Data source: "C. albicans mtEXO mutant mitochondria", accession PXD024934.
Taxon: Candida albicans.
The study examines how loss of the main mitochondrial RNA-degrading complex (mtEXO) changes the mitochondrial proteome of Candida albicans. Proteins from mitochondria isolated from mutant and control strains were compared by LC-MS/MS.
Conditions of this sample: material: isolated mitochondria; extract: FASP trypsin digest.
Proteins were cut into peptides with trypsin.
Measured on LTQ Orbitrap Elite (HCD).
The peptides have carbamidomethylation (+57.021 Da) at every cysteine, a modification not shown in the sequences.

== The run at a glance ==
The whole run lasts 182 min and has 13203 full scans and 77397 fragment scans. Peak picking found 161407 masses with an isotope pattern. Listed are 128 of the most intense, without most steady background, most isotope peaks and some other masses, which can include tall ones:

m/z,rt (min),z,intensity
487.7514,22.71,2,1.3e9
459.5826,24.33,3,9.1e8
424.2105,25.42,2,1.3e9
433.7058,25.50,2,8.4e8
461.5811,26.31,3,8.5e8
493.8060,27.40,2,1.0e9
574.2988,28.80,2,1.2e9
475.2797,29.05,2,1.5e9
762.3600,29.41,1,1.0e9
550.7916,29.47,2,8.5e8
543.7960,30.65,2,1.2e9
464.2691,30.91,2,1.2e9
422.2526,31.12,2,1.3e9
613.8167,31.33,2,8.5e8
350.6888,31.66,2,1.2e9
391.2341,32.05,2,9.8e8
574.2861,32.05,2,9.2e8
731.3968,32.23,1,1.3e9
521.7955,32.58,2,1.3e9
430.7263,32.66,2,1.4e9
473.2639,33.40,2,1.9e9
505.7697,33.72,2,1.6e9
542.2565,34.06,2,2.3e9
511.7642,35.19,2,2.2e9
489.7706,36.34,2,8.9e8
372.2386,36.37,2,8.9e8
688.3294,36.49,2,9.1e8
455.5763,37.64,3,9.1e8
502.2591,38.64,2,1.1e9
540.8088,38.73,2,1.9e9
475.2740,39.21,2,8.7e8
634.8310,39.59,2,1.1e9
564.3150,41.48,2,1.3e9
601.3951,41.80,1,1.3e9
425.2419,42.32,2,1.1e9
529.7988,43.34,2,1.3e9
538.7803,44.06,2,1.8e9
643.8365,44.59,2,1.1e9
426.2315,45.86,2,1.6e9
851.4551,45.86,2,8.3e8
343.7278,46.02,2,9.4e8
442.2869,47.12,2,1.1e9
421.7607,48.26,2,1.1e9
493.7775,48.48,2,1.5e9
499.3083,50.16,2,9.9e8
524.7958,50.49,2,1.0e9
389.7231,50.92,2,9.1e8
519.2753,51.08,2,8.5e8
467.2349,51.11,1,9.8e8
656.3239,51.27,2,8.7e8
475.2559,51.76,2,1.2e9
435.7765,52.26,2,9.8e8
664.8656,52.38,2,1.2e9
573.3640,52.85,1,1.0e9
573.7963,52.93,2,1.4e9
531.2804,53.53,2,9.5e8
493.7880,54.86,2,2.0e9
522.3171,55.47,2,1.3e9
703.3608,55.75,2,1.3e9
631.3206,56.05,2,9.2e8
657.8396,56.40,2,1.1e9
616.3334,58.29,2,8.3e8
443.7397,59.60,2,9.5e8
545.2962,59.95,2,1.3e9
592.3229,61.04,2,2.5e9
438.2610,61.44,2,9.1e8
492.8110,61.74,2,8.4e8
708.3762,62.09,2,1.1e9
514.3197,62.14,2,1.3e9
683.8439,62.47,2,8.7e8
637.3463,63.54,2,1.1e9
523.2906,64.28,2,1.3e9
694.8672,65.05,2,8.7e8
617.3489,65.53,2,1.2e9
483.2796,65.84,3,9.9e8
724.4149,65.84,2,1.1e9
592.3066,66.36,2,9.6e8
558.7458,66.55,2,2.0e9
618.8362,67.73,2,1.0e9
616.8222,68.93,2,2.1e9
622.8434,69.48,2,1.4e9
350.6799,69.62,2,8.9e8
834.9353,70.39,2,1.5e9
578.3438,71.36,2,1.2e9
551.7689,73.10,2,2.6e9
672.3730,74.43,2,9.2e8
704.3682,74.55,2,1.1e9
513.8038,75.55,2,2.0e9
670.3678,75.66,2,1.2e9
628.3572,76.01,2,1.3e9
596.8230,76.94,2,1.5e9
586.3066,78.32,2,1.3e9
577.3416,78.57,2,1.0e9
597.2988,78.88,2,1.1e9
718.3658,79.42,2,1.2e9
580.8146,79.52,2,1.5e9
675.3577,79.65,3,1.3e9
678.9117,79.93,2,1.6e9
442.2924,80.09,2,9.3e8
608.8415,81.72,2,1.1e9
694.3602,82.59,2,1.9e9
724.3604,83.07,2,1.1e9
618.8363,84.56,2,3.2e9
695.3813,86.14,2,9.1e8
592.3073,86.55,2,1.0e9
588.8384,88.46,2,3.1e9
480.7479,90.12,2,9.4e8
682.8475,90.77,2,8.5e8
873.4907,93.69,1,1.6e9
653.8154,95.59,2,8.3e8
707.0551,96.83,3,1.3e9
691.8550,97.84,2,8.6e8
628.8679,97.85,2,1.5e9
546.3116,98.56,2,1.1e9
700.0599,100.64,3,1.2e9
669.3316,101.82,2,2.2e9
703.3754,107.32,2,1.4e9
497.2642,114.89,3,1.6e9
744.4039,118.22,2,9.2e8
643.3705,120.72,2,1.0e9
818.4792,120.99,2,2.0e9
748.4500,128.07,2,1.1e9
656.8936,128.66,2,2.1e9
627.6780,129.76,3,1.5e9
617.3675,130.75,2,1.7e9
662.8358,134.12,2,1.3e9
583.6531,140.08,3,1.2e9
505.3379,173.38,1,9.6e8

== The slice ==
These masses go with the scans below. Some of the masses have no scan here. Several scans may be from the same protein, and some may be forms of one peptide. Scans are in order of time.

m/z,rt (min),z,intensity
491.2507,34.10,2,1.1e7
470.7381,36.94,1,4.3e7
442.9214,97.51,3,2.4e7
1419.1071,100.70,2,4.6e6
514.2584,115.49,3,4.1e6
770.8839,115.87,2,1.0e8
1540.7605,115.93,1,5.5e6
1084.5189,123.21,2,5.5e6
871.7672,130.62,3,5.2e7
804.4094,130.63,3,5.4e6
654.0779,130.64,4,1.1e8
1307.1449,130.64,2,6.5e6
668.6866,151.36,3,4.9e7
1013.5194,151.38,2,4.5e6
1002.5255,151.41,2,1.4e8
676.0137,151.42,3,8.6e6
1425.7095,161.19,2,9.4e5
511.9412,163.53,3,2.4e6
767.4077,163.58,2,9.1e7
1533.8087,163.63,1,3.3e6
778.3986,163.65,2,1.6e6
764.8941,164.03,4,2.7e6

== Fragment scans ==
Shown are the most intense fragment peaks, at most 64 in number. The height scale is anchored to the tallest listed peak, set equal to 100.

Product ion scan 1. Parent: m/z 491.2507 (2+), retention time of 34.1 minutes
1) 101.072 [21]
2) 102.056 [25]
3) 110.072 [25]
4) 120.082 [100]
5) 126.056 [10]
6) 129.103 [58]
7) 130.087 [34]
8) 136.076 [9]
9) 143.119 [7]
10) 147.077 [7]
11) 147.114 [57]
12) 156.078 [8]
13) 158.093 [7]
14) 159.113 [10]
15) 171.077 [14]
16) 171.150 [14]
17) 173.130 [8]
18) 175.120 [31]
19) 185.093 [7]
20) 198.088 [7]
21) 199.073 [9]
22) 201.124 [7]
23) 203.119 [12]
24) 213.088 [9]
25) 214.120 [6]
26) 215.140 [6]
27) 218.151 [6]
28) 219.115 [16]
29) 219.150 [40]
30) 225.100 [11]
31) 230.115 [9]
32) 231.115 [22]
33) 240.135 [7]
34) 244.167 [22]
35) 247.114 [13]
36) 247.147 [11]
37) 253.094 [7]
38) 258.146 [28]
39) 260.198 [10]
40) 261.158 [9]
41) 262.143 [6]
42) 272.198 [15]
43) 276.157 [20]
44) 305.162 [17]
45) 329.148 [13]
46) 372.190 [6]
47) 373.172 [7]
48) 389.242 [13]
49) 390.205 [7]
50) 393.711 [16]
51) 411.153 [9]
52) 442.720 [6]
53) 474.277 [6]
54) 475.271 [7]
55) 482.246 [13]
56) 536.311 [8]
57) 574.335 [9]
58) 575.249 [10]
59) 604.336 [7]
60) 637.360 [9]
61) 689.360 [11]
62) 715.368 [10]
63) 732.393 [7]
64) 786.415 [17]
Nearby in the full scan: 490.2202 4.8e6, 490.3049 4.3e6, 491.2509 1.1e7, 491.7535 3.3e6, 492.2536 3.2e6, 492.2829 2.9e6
Ions assigned: 147.114 y_1; 276.157 y_2; 389.242 y_3; 536.311 y_4; 637.360 y_5; 129.103 y_1-H2O; 130.087 y_1-NH3; 258.146 y_2-H2O; 198.088 b_2-H2O; 199.073 b_2-NH3; 575.249 b_5-H2O; 101.072 a_1; 482.246 precursor-H2O(2+); 390.205 internal-FIE; 102.056 imm E; 120.082 imm F
Candidate: QSETFIEK
Reliability: 0.99

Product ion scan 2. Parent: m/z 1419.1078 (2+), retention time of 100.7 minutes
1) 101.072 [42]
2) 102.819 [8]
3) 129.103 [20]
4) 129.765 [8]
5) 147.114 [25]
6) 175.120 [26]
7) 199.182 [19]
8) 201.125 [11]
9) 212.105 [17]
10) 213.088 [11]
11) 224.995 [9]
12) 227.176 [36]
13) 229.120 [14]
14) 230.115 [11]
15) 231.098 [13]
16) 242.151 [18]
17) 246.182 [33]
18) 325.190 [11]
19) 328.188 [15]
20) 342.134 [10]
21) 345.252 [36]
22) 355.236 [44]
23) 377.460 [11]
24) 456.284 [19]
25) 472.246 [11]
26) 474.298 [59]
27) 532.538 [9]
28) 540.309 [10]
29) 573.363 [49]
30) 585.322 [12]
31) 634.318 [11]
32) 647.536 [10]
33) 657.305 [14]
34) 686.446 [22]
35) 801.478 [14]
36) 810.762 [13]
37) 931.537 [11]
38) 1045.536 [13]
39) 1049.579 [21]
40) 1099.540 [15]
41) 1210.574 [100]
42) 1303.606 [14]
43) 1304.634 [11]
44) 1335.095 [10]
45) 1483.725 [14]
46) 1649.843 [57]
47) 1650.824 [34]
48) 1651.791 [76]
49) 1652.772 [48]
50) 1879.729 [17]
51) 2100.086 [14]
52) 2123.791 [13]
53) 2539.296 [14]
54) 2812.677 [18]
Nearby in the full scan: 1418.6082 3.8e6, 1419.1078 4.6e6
Ions assigned: 147.114 y_1; 246.182 y_2; 345.252 y_3; 474.298 y_4; 573.363 y_5; 686.446 y_6; 801.478 y_7; 1045.536 y_9; 227.176 b_2; 355.236 b_3; 456.284 b_4; 585.322 b_5; 129.103 y_1-H2O; 199.182 a_2; 328.188 internal-DIV; 472.246 internal-LQTE; 101.072 imm Q
Candidate: ILQTEEDEDDDDDEEDEDIVEVVK picked at isotope +1
Reliability: 0.99

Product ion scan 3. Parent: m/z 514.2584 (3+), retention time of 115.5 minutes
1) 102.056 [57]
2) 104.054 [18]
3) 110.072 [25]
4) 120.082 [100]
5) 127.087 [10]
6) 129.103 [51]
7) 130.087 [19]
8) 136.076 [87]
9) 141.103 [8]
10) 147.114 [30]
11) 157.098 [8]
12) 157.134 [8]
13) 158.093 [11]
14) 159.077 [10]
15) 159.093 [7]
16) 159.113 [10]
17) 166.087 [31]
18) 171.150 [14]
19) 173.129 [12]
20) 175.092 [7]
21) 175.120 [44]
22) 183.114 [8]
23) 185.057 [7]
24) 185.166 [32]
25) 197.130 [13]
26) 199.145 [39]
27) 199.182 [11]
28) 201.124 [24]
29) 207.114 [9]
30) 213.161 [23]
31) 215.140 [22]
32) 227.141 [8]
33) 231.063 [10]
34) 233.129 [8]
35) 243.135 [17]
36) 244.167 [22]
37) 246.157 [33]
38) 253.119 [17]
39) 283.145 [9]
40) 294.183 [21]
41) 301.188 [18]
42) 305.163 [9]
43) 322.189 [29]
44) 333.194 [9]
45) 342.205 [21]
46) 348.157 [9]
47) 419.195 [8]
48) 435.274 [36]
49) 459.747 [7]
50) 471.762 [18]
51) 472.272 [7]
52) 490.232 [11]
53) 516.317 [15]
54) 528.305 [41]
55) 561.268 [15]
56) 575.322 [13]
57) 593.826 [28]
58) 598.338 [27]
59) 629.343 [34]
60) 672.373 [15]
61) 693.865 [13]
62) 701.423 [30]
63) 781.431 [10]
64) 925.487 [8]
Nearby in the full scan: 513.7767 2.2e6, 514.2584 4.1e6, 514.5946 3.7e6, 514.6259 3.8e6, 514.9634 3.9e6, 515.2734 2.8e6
Ions assigned: 175.120 y_1; 322.189 y_2; 435.274 y_3; 598.338 y_4; 213.161 b_2; 342.205 b_3; 158.093 y_1-NH3; 305.163 y_2-NH3; 185.166 a_2; 102.056 imm E; 120.082 imm F; 136.076 imm Y
Candidate: VIEIEDDEYLFR
Reliability: 0.99

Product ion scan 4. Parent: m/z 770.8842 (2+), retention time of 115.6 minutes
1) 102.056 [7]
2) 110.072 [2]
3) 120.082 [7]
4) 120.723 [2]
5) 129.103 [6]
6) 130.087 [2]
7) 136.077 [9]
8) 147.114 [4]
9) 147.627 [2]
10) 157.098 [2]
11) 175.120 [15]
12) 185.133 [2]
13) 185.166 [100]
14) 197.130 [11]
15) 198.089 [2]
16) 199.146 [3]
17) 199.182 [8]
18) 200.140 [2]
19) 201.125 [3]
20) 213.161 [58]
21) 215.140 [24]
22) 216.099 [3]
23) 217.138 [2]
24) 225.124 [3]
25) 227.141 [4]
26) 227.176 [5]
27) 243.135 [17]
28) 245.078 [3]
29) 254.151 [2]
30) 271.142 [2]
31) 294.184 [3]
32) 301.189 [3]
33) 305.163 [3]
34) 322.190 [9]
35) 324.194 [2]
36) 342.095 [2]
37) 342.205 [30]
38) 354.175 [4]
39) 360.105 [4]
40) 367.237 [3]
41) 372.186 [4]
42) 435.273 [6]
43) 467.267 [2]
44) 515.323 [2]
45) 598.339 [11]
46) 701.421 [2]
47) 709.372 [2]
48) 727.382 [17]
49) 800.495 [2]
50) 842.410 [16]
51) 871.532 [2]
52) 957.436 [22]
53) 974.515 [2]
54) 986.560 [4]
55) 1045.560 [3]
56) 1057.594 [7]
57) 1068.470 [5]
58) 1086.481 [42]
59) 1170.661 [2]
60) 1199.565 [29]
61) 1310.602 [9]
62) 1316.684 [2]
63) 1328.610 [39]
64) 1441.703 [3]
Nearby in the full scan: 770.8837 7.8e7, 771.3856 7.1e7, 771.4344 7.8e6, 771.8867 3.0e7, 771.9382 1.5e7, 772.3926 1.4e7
Same neutral mass as scan 3, in a different charge state and at about the same time. Recurring here: that scan's b_2, b_3, y_1, y_2, y_3 and y_4.
Ions assigned: 175.120 y_1; 322.190 y_2; 435.273 y_3; 598.339 y_4; 727.382 y_5; 842.410 y_6; 957.436 y_7; 1086.481 y_8; 1199.565 y_9; 1328.610 y_10; 1441.703 y_11; 213.161 b_2; 342.205 b_3; 305.163 y_2-NH3; 709.372 y_5-H2O; 1068.470 y_8-H2O; 1310.602 y_10-H2O; 324.194 b_3-H2O; 185.166 a_2; 215.140 internal-IE-CO; 225.124 internal-IE-H2O; 243.135 internal-IE; 245.078 internal-ED; 342.095 internal-EDD-H2O; 360.105 internal-EDD; 102.056 imm E; 120.082 imm F; 136.077 imm Y
Candidate: VIEIEDDEYLFR
Reliability: 0.99

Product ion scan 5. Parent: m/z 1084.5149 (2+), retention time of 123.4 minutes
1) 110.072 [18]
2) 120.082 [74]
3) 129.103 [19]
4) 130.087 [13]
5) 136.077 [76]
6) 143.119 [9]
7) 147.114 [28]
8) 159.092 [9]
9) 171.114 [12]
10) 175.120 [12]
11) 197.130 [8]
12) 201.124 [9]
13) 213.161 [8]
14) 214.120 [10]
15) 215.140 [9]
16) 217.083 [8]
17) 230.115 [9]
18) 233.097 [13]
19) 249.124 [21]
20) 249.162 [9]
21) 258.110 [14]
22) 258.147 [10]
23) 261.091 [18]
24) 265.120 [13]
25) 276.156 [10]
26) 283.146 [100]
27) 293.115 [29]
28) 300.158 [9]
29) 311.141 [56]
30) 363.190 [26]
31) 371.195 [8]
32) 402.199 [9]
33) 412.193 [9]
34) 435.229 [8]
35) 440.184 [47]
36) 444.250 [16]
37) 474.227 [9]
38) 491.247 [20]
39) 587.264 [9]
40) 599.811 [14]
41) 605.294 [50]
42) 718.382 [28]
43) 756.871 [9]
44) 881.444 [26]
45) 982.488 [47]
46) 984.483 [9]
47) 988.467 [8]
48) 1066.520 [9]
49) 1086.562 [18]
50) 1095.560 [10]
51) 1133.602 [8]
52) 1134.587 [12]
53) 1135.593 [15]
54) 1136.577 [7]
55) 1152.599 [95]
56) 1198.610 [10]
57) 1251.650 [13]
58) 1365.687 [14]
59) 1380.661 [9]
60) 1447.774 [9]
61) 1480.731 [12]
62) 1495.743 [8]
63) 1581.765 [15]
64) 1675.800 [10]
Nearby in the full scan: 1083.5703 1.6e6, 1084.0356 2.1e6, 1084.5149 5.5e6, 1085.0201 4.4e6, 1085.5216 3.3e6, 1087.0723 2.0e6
Ions assigned: 147.114 y_1; 276.156 y_2; 363.190 y_3; 491.247 y_4; 605.294 y_5; 718.382 y_6; 881.444 y_7; 982.488 y_8; 1095.560 y_9; 1152.599 y_10; 1251.650 y_11; 1365.687 y_12; 1480.731 y_13; 1581.765 y_14; 311.141 b_2; 440.184 b_3; 129.103 y_1-H2O; 130.087 y_1-NH3; 258.147 y_2-H2O; 474.227 y_4-NH3; 1134.587 y_10-H2O; 283.146 a_2; 412.193 a_3; 143.119 internal-GI-CO; 171.114 internal-GI; 197.130 internal-IT-H2O; 214.120 internal-NV; 215.140 internal-IT; 217.083 internal-TD; 249.124 internal-FT; 265.120 internal-TY; 293.115 internal-YE; 120.082 imm F; 136.077 imm Y; 1135.593 y_10-H2O isotope
Candidate: FYEFTDNVGITYLNQSEK
Reliability: 0.99

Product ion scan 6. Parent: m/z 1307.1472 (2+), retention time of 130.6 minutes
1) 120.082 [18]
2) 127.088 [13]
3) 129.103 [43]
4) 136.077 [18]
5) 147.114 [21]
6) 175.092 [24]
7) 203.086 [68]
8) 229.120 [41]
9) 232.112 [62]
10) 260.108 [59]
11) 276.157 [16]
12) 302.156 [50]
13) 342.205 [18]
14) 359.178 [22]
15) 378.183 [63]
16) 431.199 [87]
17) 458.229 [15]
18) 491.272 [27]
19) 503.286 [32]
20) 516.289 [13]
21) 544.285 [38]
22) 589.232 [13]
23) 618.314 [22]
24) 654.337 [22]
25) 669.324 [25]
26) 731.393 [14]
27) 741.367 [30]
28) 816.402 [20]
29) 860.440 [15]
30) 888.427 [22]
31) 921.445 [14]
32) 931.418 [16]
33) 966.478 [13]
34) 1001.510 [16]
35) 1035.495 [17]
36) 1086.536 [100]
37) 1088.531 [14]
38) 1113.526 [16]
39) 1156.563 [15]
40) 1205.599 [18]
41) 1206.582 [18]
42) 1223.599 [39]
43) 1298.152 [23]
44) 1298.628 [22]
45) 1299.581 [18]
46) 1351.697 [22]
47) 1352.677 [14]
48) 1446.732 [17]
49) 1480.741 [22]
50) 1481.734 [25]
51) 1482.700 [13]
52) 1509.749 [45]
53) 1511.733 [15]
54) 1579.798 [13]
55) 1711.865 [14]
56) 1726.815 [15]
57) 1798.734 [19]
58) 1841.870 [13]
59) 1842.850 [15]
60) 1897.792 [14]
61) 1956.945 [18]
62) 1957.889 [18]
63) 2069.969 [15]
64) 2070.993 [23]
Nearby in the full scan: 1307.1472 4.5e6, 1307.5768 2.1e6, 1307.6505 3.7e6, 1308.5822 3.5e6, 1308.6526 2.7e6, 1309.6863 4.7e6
Ions assigned: 147.114 y_1; 276.157 y_2; 503.286 y_4; 618.314 y_5; 731.393 y_6; 860.440 y_7; 1086.536 y_9; 1223.599 y_10; 1351.697 y_11; 1480.741 y_12; 1579.798 y_13; 921.445 y_15(2+); 1956.945 y_16; 1156.563 y_19(2+); 203.086 b_2; 302.156 b_3; 431.199 b_4; 544.285 b_5; 129.103 y_1-H2O; 1205.599 y_10-H2O; 1206.582 y_10-NH3; 1509.749 b_13-H2O; 175.092 a_2; 516.289 a_5; 1298.152 precursor-H2O(2+); 1298.628 precursor-NH3(2+); 229.120 internal-VE; 342.205 internal-VEI; 120.082 imm F; 1481.734 y_12 isotope
Candidate: AMVEILDDFVEKHPEELDNIEK
Reliability: 0.99

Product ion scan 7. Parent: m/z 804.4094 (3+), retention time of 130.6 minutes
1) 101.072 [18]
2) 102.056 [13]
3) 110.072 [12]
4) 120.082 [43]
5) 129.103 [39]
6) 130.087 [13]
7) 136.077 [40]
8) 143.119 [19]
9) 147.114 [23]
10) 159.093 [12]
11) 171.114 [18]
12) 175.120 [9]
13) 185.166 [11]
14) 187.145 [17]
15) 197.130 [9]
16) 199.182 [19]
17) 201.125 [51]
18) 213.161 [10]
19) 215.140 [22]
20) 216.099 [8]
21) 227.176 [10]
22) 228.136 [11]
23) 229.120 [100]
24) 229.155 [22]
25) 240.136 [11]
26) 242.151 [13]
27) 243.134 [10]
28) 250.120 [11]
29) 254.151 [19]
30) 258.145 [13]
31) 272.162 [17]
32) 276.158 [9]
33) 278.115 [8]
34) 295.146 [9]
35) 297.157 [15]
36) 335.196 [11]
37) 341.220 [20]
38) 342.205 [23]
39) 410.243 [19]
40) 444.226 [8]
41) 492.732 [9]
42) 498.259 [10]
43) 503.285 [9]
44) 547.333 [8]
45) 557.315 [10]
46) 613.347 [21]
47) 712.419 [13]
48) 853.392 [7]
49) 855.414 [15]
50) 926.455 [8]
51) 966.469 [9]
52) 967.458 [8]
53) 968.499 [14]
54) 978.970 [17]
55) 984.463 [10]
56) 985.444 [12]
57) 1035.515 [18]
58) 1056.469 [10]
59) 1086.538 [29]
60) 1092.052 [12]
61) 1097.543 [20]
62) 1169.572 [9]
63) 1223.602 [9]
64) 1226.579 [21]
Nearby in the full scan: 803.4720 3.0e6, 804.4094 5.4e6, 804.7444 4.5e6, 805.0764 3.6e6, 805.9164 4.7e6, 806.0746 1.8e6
Compared with scan 6, the neutral mass is about 202.07 Da lighter. The peaks in common include scan 6's y_1, y_2, y_4, y_9 and y_10. Moved by the same mass: that scan's b_4 to 229.120 (b_2 here), b_5 to 342.205 (b_3 here).
Ions assigned: 147.114 y_1; 276.158 y_2; 503.285 y_4; 1086.538 y_9; 1223.602 y_10; 978.970 y_16(2+); 1035.515 y_17(2+); 1092.052 y_18(2+); 229.120 b_2; 342.205 b_3; 129.103 y_1-H2O; 130.087 y_1-NH3; 258.145 y_2-H2O; 201.125 a_2; 102.056 imm E; 110.072 imm H; 120.082 imm F
Candidate: VEILDDFVEKHPEELDNIEK
Reliability: 0.90

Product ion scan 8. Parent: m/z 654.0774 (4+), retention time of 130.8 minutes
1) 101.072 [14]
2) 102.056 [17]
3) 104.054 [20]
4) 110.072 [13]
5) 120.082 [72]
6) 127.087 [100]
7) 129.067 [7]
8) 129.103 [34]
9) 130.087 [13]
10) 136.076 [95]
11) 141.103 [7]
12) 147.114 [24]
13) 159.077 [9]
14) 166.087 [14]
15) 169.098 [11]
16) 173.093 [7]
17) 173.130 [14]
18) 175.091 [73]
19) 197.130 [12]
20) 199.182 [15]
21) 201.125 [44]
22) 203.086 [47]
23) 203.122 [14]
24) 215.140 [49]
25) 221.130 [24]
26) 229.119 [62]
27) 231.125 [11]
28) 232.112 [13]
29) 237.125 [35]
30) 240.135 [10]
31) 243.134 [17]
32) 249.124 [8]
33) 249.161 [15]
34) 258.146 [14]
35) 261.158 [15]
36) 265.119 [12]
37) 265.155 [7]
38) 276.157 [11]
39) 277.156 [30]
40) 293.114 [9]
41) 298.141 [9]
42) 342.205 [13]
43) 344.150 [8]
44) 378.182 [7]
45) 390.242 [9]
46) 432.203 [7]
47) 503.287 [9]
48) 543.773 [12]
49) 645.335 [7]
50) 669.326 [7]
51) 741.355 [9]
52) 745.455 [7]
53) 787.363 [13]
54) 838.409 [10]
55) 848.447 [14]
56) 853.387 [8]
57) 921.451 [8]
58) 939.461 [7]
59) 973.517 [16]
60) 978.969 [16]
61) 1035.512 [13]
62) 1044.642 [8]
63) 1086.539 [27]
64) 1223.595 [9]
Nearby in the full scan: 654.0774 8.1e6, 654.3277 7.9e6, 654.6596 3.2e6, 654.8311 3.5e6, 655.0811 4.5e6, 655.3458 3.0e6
The same neutral mass as scan 6, at another charge and at about the same time. The peaks in common include scan 6's b_2, y_1, y_2, y_4, y_9, y_10 and y_15(2+).
Ions assigned: 147.114 y_1; 276.157 y_2; 503.287 y_4; 1086.539 y_9; 543.773 y_9(2+); 1223.595 y_10; 921.451 y_15(2+); 978.969 y_16(2+); 1035.512 y_17(2+); 203.086 b_2; 129.103 y_1-H2O; 130.087 y_1-NH3; 258.146 y_2-H2O; 175.091 a_2; 342.205 internal-VEI; 102.056 imm E; 104.054 imm M; 110.072 imm H; 120.082 imm F
Candidate: AMVEILDDFVEKHPEELDNIEK
Reliability: 0.90

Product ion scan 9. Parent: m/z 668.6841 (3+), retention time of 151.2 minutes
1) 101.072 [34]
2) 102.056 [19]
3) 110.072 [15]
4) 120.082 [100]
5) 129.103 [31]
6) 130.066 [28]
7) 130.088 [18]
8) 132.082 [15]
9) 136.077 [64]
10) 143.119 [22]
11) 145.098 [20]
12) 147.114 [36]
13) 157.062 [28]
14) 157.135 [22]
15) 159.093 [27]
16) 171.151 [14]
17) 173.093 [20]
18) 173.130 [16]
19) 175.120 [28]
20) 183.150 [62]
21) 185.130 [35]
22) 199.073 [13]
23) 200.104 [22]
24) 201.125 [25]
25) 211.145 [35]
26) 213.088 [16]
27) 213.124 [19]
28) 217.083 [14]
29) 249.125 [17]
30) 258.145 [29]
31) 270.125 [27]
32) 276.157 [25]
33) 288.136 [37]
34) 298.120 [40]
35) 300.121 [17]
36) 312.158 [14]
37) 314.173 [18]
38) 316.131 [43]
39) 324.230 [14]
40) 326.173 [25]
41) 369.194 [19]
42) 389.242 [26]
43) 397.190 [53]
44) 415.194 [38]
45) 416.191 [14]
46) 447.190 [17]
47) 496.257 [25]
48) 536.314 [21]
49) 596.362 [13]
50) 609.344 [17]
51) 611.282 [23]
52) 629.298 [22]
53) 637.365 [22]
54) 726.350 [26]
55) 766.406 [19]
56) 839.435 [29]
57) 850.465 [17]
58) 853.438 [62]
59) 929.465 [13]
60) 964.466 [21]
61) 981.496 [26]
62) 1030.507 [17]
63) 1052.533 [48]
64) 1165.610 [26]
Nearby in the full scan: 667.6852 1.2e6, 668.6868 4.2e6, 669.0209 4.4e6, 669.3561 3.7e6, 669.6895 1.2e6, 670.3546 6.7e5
Against scan 1, the neutral mass is about 1022.54 Da heavier. The peaks in common include scan 1's y_1, y_2, y_3, y_4 and y_5.
Ions assigned: 147.114 y_1; 276.157 y_2; 389.242 y_3; 536.314 y_4; 637.365 y_5; 766.406 y_6; 853.438 y_7; 981.496 y_8; 1052.533 y_9; 1165.610 y_10; 316.131 b_2; 629.298 b_5; 726.350 b_6; 839.435 b_7; 129.103 y_1-H2O; 130.088 y_1-NH3; 258.145 y_2-H2O; 964.466 y_8-NH3; 298.120 b_2-H2O; 397.190 b_3-H2O; 496.257 b_4-H2O; 611.282 b_5-H2O; 102.056 a_1; 288.136 a_2; 157.135 internal-IA-CO; 183.150 internal-PI-CO; 185.130 internal-IA; 199.073 internal-SE-H2O; 200.104 internal-AQ; 211.145 internal-PI; 213.088 internal-DP; 217.083 internal-SE; 249.125 internal-TF; 312.158 internal-VDP; 314.173 internal-VVD; 324.230 internal-PII; 326.173 internal-DPI; 101.072 imm Q; 120.082 imm F; 159.093 imm W
Candidate: EWVVDPIIAQSETFIEK
Reliability: 0.99

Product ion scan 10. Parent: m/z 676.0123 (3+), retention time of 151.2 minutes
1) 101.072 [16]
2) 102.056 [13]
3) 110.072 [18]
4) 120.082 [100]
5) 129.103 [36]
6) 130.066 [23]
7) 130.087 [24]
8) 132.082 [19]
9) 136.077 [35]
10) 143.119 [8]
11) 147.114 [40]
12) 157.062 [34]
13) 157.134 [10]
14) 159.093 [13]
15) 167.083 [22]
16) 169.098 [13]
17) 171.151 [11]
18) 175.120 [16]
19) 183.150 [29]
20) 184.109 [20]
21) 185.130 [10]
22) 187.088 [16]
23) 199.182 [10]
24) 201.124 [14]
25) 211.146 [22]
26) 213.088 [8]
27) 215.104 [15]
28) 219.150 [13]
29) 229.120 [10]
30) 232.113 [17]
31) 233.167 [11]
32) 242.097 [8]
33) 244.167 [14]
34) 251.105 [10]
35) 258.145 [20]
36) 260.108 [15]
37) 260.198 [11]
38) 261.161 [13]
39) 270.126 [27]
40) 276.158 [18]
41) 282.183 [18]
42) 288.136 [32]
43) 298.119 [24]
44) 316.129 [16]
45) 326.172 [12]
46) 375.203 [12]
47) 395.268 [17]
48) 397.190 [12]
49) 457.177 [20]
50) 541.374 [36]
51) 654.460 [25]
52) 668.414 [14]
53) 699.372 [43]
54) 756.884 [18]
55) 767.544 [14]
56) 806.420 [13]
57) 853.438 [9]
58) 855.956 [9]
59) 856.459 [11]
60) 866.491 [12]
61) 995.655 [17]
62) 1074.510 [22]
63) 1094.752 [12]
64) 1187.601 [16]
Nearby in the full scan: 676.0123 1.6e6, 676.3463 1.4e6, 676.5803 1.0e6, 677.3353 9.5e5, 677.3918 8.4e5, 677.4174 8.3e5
Against scan 9, this peptide measures about 21.98 Da heavier. Shared peaks include scan 9's b_2, y_1 and y_2. Moved by the same mass: that scan's y_9 to 1074.510, y_10 to 1187.601.
Ions assigned: 147.114 y_1; 276.158 y_2; 1074.510 y_9; 1187.601 y_10; 699.372 y_12(2+); 756.884 y_13(2+); 806.420 y_14(2+); 855.956 y_15(2+); 316.129 b_2; 129.103 y_1-H2O; 130.087 y_1-NH3; 258.145 y_2-H2O; 130.066 y_2-NH3(2+); 298.119 b_2-H2O; 397.190 b_3-H2O; 102.056 a_1; 288.136 a_2; 326.172 internal-DPI; 395.268 internal-PIIA; 101.072 imm Q; 120.082 imm F; 159.093 imm W; 856.459 y_15(2+) isotope
Candidate: EWVVDPIIAQSETFIEK + a sodium ion in place of a proton (+21.982 Da) (site open)
Reliability: 0.90

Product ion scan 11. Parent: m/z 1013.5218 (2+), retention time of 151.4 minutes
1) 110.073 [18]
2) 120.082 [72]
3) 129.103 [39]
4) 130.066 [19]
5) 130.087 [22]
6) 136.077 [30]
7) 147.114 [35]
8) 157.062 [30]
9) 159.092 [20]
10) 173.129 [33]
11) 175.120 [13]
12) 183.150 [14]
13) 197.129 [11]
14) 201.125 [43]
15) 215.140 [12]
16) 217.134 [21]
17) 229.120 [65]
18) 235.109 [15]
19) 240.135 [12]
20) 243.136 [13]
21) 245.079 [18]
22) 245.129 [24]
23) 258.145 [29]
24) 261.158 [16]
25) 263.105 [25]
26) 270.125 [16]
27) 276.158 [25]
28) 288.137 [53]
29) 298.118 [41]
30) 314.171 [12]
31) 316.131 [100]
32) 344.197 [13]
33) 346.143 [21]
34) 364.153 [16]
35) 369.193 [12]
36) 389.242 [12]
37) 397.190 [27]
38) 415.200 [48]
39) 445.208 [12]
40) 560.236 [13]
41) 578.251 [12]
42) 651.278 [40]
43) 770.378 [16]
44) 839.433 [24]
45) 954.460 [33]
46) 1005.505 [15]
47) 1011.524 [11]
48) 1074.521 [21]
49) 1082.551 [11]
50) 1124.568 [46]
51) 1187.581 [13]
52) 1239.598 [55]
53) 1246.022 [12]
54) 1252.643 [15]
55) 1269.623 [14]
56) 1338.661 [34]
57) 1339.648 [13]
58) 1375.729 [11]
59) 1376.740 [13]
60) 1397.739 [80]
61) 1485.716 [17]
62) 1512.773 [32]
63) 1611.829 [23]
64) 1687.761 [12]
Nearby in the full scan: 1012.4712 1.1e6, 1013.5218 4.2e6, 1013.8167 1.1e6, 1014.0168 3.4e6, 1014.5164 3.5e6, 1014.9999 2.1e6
The same neutral mass as scan 10, at another charge and at about the same time. The peaks in common include that scan's b_2, y_1, y_2 and y_9.
Ions assigned: 147.114 y_1; 276.158 y_2; 389.242 y_3; 1074.521 y_9; 1397.739 y_12; 1512.773 y_13; 1611.829 y_14; 316.131 b_2; 415.200 b_3; 839.433 b_7; 129.103 y_1-H2O; 130.087 y_1-NH3; 258.145 y_2-H2O; 770.378 y_6-H2O; 298.118 b_2-H2O; 397.190 b_3-H2O; 288.137 a_2; 215.140 internal-IE-CO; 243.136 internal-IE; 314.171 internal-VVD; 120.082 imm F; 159.092 imm W
Candidate: EWVVDPIIAQSETFIEK plus a sodium ion in place of a proton (+21.982 Da), site not determined
Reliability: 0.90

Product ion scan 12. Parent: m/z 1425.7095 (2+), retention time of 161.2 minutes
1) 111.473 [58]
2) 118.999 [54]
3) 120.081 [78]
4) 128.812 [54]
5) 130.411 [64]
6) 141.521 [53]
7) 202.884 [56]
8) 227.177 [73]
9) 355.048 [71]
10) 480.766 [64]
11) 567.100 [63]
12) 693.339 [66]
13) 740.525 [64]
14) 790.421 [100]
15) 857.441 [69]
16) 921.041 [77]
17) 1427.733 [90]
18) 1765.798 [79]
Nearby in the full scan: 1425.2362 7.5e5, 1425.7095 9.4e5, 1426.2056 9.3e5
Ions assigned: -
Candidate: no peptide assigned

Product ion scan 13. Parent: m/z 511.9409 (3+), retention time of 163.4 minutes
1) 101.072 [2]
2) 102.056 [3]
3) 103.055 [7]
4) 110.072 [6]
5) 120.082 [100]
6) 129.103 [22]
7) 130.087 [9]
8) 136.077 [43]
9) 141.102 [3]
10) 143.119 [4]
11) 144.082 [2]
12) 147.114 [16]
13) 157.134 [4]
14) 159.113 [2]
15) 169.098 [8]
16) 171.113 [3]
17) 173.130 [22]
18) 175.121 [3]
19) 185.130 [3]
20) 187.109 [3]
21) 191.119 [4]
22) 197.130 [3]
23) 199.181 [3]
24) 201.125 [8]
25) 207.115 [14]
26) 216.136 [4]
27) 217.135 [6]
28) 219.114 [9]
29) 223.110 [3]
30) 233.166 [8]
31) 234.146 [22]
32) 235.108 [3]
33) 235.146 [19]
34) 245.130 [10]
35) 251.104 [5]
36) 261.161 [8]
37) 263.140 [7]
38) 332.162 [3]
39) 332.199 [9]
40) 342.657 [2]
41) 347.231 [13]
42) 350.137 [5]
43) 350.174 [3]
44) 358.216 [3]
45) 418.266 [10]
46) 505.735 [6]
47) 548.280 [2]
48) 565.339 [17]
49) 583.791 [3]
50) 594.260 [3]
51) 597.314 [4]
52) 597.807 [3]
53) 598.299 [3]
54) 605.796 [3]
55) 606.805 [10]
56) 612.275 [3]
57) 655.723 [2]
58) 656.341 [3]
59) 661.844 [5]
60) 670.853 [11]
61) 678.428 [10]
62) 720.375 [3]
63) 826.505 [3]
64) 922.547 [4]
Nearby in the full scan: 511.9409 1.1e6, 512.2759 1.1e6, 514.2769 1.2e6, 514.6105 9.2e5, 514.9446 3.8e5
Ions assigned: 147.114 y_1; 234.146 y_2; 347.231 y_3; 418.266 y_4; 565.339 y_5; 678.428 y_6; 922.547 y_8; 263.140 b_2; 350.174 b_3; 612.275 b_5; 129.103 y_1-H2O; 130.087 y_1-NH3; 216.136 y_2-H2O; 201.125 y_4-NH3(2+); 245.130 b_2-H2O; 332.162 b_3-H2O; 594.260 b_5-H2O; 235.146 a_2; 157.134 internal-AL-CO; 185.130 internal-AL; 191.119 internal-FA-CO; 207.115 internal-SF-CO; 219.114 internal-FA; 223.110 internal-YS-CO; 233.166 internal-FI-CO; 235.108 internal-SF; 251.104 internal-YS; 261.161 internal-FI; 332.199 internal-IFA; 350.137 internal-SFD; 358.216 internal-PFI; 120.082 imm F; 136.077 imm Y
Candidate: VYSFDPFIFALSK
Reliability: 0.99

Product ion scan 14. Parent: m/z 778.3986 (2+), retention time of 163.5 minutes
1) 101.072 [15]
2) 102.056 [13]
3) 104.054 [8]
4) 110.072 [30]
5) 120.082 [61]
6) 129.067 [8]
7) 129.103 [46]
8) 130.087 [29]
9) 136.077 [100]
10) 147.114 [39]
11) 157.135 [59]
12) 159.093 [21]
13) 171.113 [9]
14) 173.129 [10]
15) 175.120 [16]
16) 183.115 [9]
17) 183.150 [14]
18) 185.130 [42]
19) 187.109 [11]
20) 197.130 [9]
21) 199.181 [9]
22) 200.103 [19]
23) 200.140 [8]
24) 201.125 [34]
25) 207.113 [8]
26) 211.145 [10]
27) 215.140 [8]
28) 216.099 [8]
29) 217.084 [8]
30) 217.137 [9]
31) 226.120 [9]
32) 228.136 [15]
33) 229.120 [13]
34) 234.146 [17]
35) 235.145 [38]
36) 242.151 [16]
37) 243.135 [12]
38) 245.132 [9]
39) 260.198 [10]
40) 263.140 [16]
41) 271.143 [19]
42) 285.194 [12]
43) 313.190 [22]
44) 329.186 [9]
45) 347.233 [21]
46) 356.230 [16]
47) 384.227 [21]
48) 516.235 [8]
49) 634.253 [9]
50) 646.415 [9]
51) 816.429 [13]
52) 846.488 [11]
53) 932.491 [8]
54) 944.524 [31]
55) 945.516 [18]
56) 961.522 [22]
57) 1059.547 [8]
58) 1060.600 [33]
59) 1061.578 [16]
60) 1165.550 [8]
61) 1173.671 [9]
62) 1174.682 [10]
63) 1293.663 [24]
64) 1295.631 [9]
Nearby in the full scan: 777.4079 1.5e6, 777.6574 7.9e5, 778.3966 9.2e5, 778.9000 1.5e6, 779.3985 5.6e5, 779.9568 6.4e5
Compared with scan 13, the neutral mass is about 21.98 Da heavier. Shared peaks include that scan's b_2, y_1, y_2 and y_3. Moved by the same mass: scan 13's b_5 to 634.253.
Ions assigned: 147.114 y_1; 234.146 y_2; 347.233 y_3; 1059.547 y_9; 1293.663 y_11; 263.140 b_2; 634.253 b_5; 129.103 y_1-H2O; 130.087 y_1-NH3; 245.132 b_2-H2O; 235.145 a_2; 120.082 imm F; 136.077 imm Y
Candidate: VYSFDPFIFALSK + a sodium ion in place of a proton (+21.982 Da) (site open)
Reliability: 0.90

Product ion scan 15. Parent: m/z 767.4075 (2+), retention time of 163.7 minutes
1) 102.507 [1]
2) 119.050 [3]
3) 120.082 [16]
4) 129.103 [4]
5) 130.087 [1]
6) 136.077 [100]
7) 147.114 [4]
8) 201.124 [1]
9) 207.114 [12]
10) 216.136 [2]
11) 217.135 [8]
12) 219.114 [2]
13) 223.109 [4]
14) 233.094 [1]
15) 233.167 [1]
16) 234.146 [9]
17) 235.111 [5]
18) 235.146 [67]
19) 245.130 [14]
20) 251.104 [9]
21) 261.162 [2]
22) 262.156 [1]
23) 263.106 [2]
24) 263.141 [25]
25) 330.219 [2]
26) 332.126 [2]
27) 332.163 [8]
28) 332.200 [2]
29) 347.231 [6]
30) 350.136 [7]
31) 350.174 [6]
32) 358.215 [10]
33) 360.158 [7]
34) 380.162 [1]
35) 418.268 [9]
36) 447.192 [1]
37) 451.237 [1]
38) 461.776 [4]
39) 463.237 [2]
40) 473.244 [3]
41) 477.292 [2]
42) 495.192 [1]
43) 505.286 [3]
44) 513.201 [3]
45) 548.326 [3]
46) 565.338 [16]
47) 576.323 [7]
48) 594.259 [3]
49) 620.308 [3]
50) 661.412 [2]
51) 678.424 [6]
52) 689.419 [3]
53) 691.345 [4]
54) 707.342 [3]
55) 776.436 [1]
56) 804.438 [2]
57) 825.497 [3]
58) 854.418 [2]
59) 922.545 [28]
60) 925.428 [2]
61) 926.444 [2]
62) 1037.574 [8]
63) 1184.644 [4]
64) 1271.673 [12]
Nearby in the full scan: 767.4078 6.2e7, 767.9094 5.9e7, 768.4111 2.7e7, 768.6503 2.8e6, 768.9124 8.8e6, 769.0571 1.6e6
The same neutral mass as scan 13, in a different charge state and at about the same time. Recurring here: that scan's b_3, y_1, y_2, y_3, y_4, y_5, y_6 and y_8.
Ions assigned: 147.114 y_1; 234.146 y_2; 347.231 y_3; 418.268 y_4; 565.338 y_5; 678.424 y_6; 825.497 y_7; 922.545 y_8; 461.776 y_8(2+); 1037.574 y_9; 1184.644 y_10; 1271.673 y_11; 263.141 b_2; 350.174 b_3; 129.103 y_1-H2O; 130.087 y_1-NH3; 216.136 y_2-H2O; 245.130 b_2-H2O; 332.163 b_3-H2O; 594.259 b_5-H2O; 235.146 a_2; 201.124 internal-LS; 207.114 internal-SF-CO; 219.114 internal-FA; 223.109 internal-YS-CO; 233.094 internal-YS-H2O; 233.167 internal-FI-CO; 235.111 internal-SF; 251.104 internal-YS; 261.162 internal-FI; 263.106 internal-FD; 332.126 internal-SFD-H2O; 332.200 internal-IFA; 350.136 internal-SFD; 358.215 internal-PFI; 360.158 internal-FDP; 447.192 internal-SFDP; 473.244 internal-DPFI; 505.286 internal-PFIF; 513.201 internal-YSFD; 576.323 internal-PFIFA; 120.082 imm F; 136.077 imm Y
Candidate: VYSFDPFIFALSK
Reliability: 0.99

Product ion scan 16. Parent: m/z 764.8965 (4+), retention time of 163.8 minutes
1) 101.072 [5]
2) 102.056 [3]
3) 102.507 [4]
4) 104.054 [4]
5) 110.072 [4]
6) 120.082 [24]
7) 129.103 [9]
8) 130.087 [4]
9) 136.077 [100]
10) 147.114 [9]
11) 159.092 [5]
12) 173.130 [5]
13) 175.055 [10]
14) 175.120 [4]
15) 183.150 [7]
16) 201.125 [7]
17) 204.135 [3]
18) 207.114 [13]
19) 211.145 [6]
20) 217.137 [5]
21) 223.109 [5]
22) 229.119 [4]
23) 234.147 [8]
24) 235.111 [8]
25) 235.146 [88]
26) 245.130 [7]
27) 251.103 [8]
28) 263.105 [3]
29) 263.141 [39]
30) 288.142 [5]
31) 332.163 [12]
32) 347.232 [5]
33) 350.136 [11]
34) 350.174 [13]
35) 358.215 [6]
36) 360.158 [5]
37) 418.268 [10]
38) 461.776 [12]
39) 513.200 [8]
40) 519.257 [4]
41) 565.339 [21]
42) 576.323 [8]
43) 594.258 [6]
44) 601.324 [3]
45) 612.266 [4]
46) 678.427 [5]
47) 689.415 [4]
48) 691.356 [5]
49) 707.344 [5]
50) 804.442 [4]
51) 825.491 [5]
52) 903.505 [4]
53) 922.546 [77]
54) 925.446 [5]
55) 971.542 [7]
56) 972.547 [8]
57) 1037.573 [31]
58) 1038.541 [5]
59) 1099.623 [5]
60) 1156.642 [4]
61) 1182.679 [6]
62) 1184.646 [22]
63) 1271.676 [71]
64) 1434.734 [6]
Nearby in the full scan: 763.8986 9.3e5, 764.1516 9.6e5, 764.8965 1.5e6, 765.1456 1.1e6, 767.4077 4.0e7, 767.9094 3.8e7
Ions assigned: 147.114 y_1; 234.147 y_2; 347.232 y_3; 418.268 y_4; 565.339 y_5; 678.427 y_6; 825.491 y_7; 922.546 y_8; 461.776 y_8(2+); 1037.573 y_9; 1184.646 y_10; 1271.676 y_11; 1434.734 y_12; 129.103 y_1-H2O; 130.087 y_1-NH3; 201.125 y_4-NH3(2+); 207.114 internal-SF-CO; 217.137 internal-PF-CO; 223.109 internal-YS-CO; 235.111 internal-SF; 235.146 internal-VY-CO; 245.130 internal-PF; 251.103 internal-YS; 263.105 internal-FD; 263.141 internal-VY; 332.163 internal-VYS-H2O; 350.136 internal-SFD; 350.174 internal-VYS; 358.215 internal-PFI; 360.158 internal-FDP; 513.200 internal-YSFD; 576.323 internal-PFIFA; 102.056 imm E; 120.082 imm F; 136.077 imm Y
Candidate: VIEIEDDEYLFRVYSFDPFIFALSK picked at isotope +1
Reliability: 0.99

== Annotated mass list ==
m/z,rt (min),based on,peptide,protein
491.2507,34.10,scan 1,QSETFIEK,Uncharacterized protein (Q5A4L1)
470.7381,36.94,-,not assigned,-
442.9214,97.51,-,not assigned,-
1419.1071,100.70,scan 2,ILQTEEDEDDDDDEEDEDIVEVVK picked at isotope +1,Uncharacterized protein (Q5A4L1)
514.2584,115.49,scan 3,VIEIEDDEYLFR,Uncharacterized protein (Q5A4L1)
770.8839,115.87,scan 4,VIEIEDDEYLFR,Uncharacterized protein (Q5A4L1)
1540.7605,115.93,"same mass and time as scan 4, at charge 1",VIEIEDDEYLFR,Uncharacterized protein (Q5A4L1)
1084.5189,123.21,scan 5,FYEFTDNVGITYLNQSEK,Uncharacterized protein (Q5A4L1)
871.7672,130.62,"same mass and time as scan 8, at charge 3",AMVEILDDFVEKHPEELDNIEK,Uncharacterized protein (Q5A4L1)
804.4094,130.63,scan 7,VEILDDFVEKHPEELDNIEK,Uncharacterized protein (Q5A4L1)
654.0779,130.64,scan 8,AMVEILDDFVEKHPEELDNIEK,Uncharacterized protein (Q5A4L1)
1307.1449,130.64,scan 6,AMVEILDDFVEKHPEELDNIEK,Uncharacterized protein (Q5A4L1)
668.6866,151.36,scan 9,EWVVDPIIAQSETFIEK,Uncharacterized protein (Q5A4L1)
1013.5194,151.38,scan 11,"EWVVDPIIAQSETFIEK and a sodium ion in place of a proton (+21.982 Da), position not fixed by the fragments",Uncharacterized protein (Q5A4L1)
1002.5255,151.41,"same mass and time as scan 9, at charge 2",EWVVDPIIAQSETFIEK,Uncharacterized protein (Q5A4L1)
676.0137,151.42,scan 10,"EWVVDPIIAQSETFIEK and a sodium ion in place of a proton (+21.982 Da), position not fixed by the fragments",Uncharacterized protein (Q5A4L1)
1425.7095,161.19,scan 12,not assigned,-
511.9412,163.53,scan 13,VYSFDPFIFALSK,Uncharacterized protein (Q5A4L1)
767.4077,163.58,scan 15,VYSFDPFIFALSK,Uncharacterized protein (Q5A4L1)
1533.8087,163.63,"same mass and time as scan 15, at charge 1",VYSFDPFIFALSK,Uncharacterized protein (Q5A4L1)
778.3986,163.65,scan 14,VYSFDPFIFALSK with a sodium ion in place of a proton (+21.982 Da) (unlocalised),Uncharacterized protein (Q5A4L1)
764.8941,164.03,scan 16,VIEIEDDEYLFRVYSFDPFIFALSK picked at isotope +1,Uncharacterized protein (Q5A4L1)

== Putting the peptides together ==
- Scans 1, 2, 3, 4, 5, 6, 7, 8, 9, 10, 11, 13, 14, 15 and 16: 9 peptides of Uncharacterized protein (CAALFM_C601560WA, Q5A4L1). These scans cover residues 36-81, 123-157 and 253-277 of its 344 residues.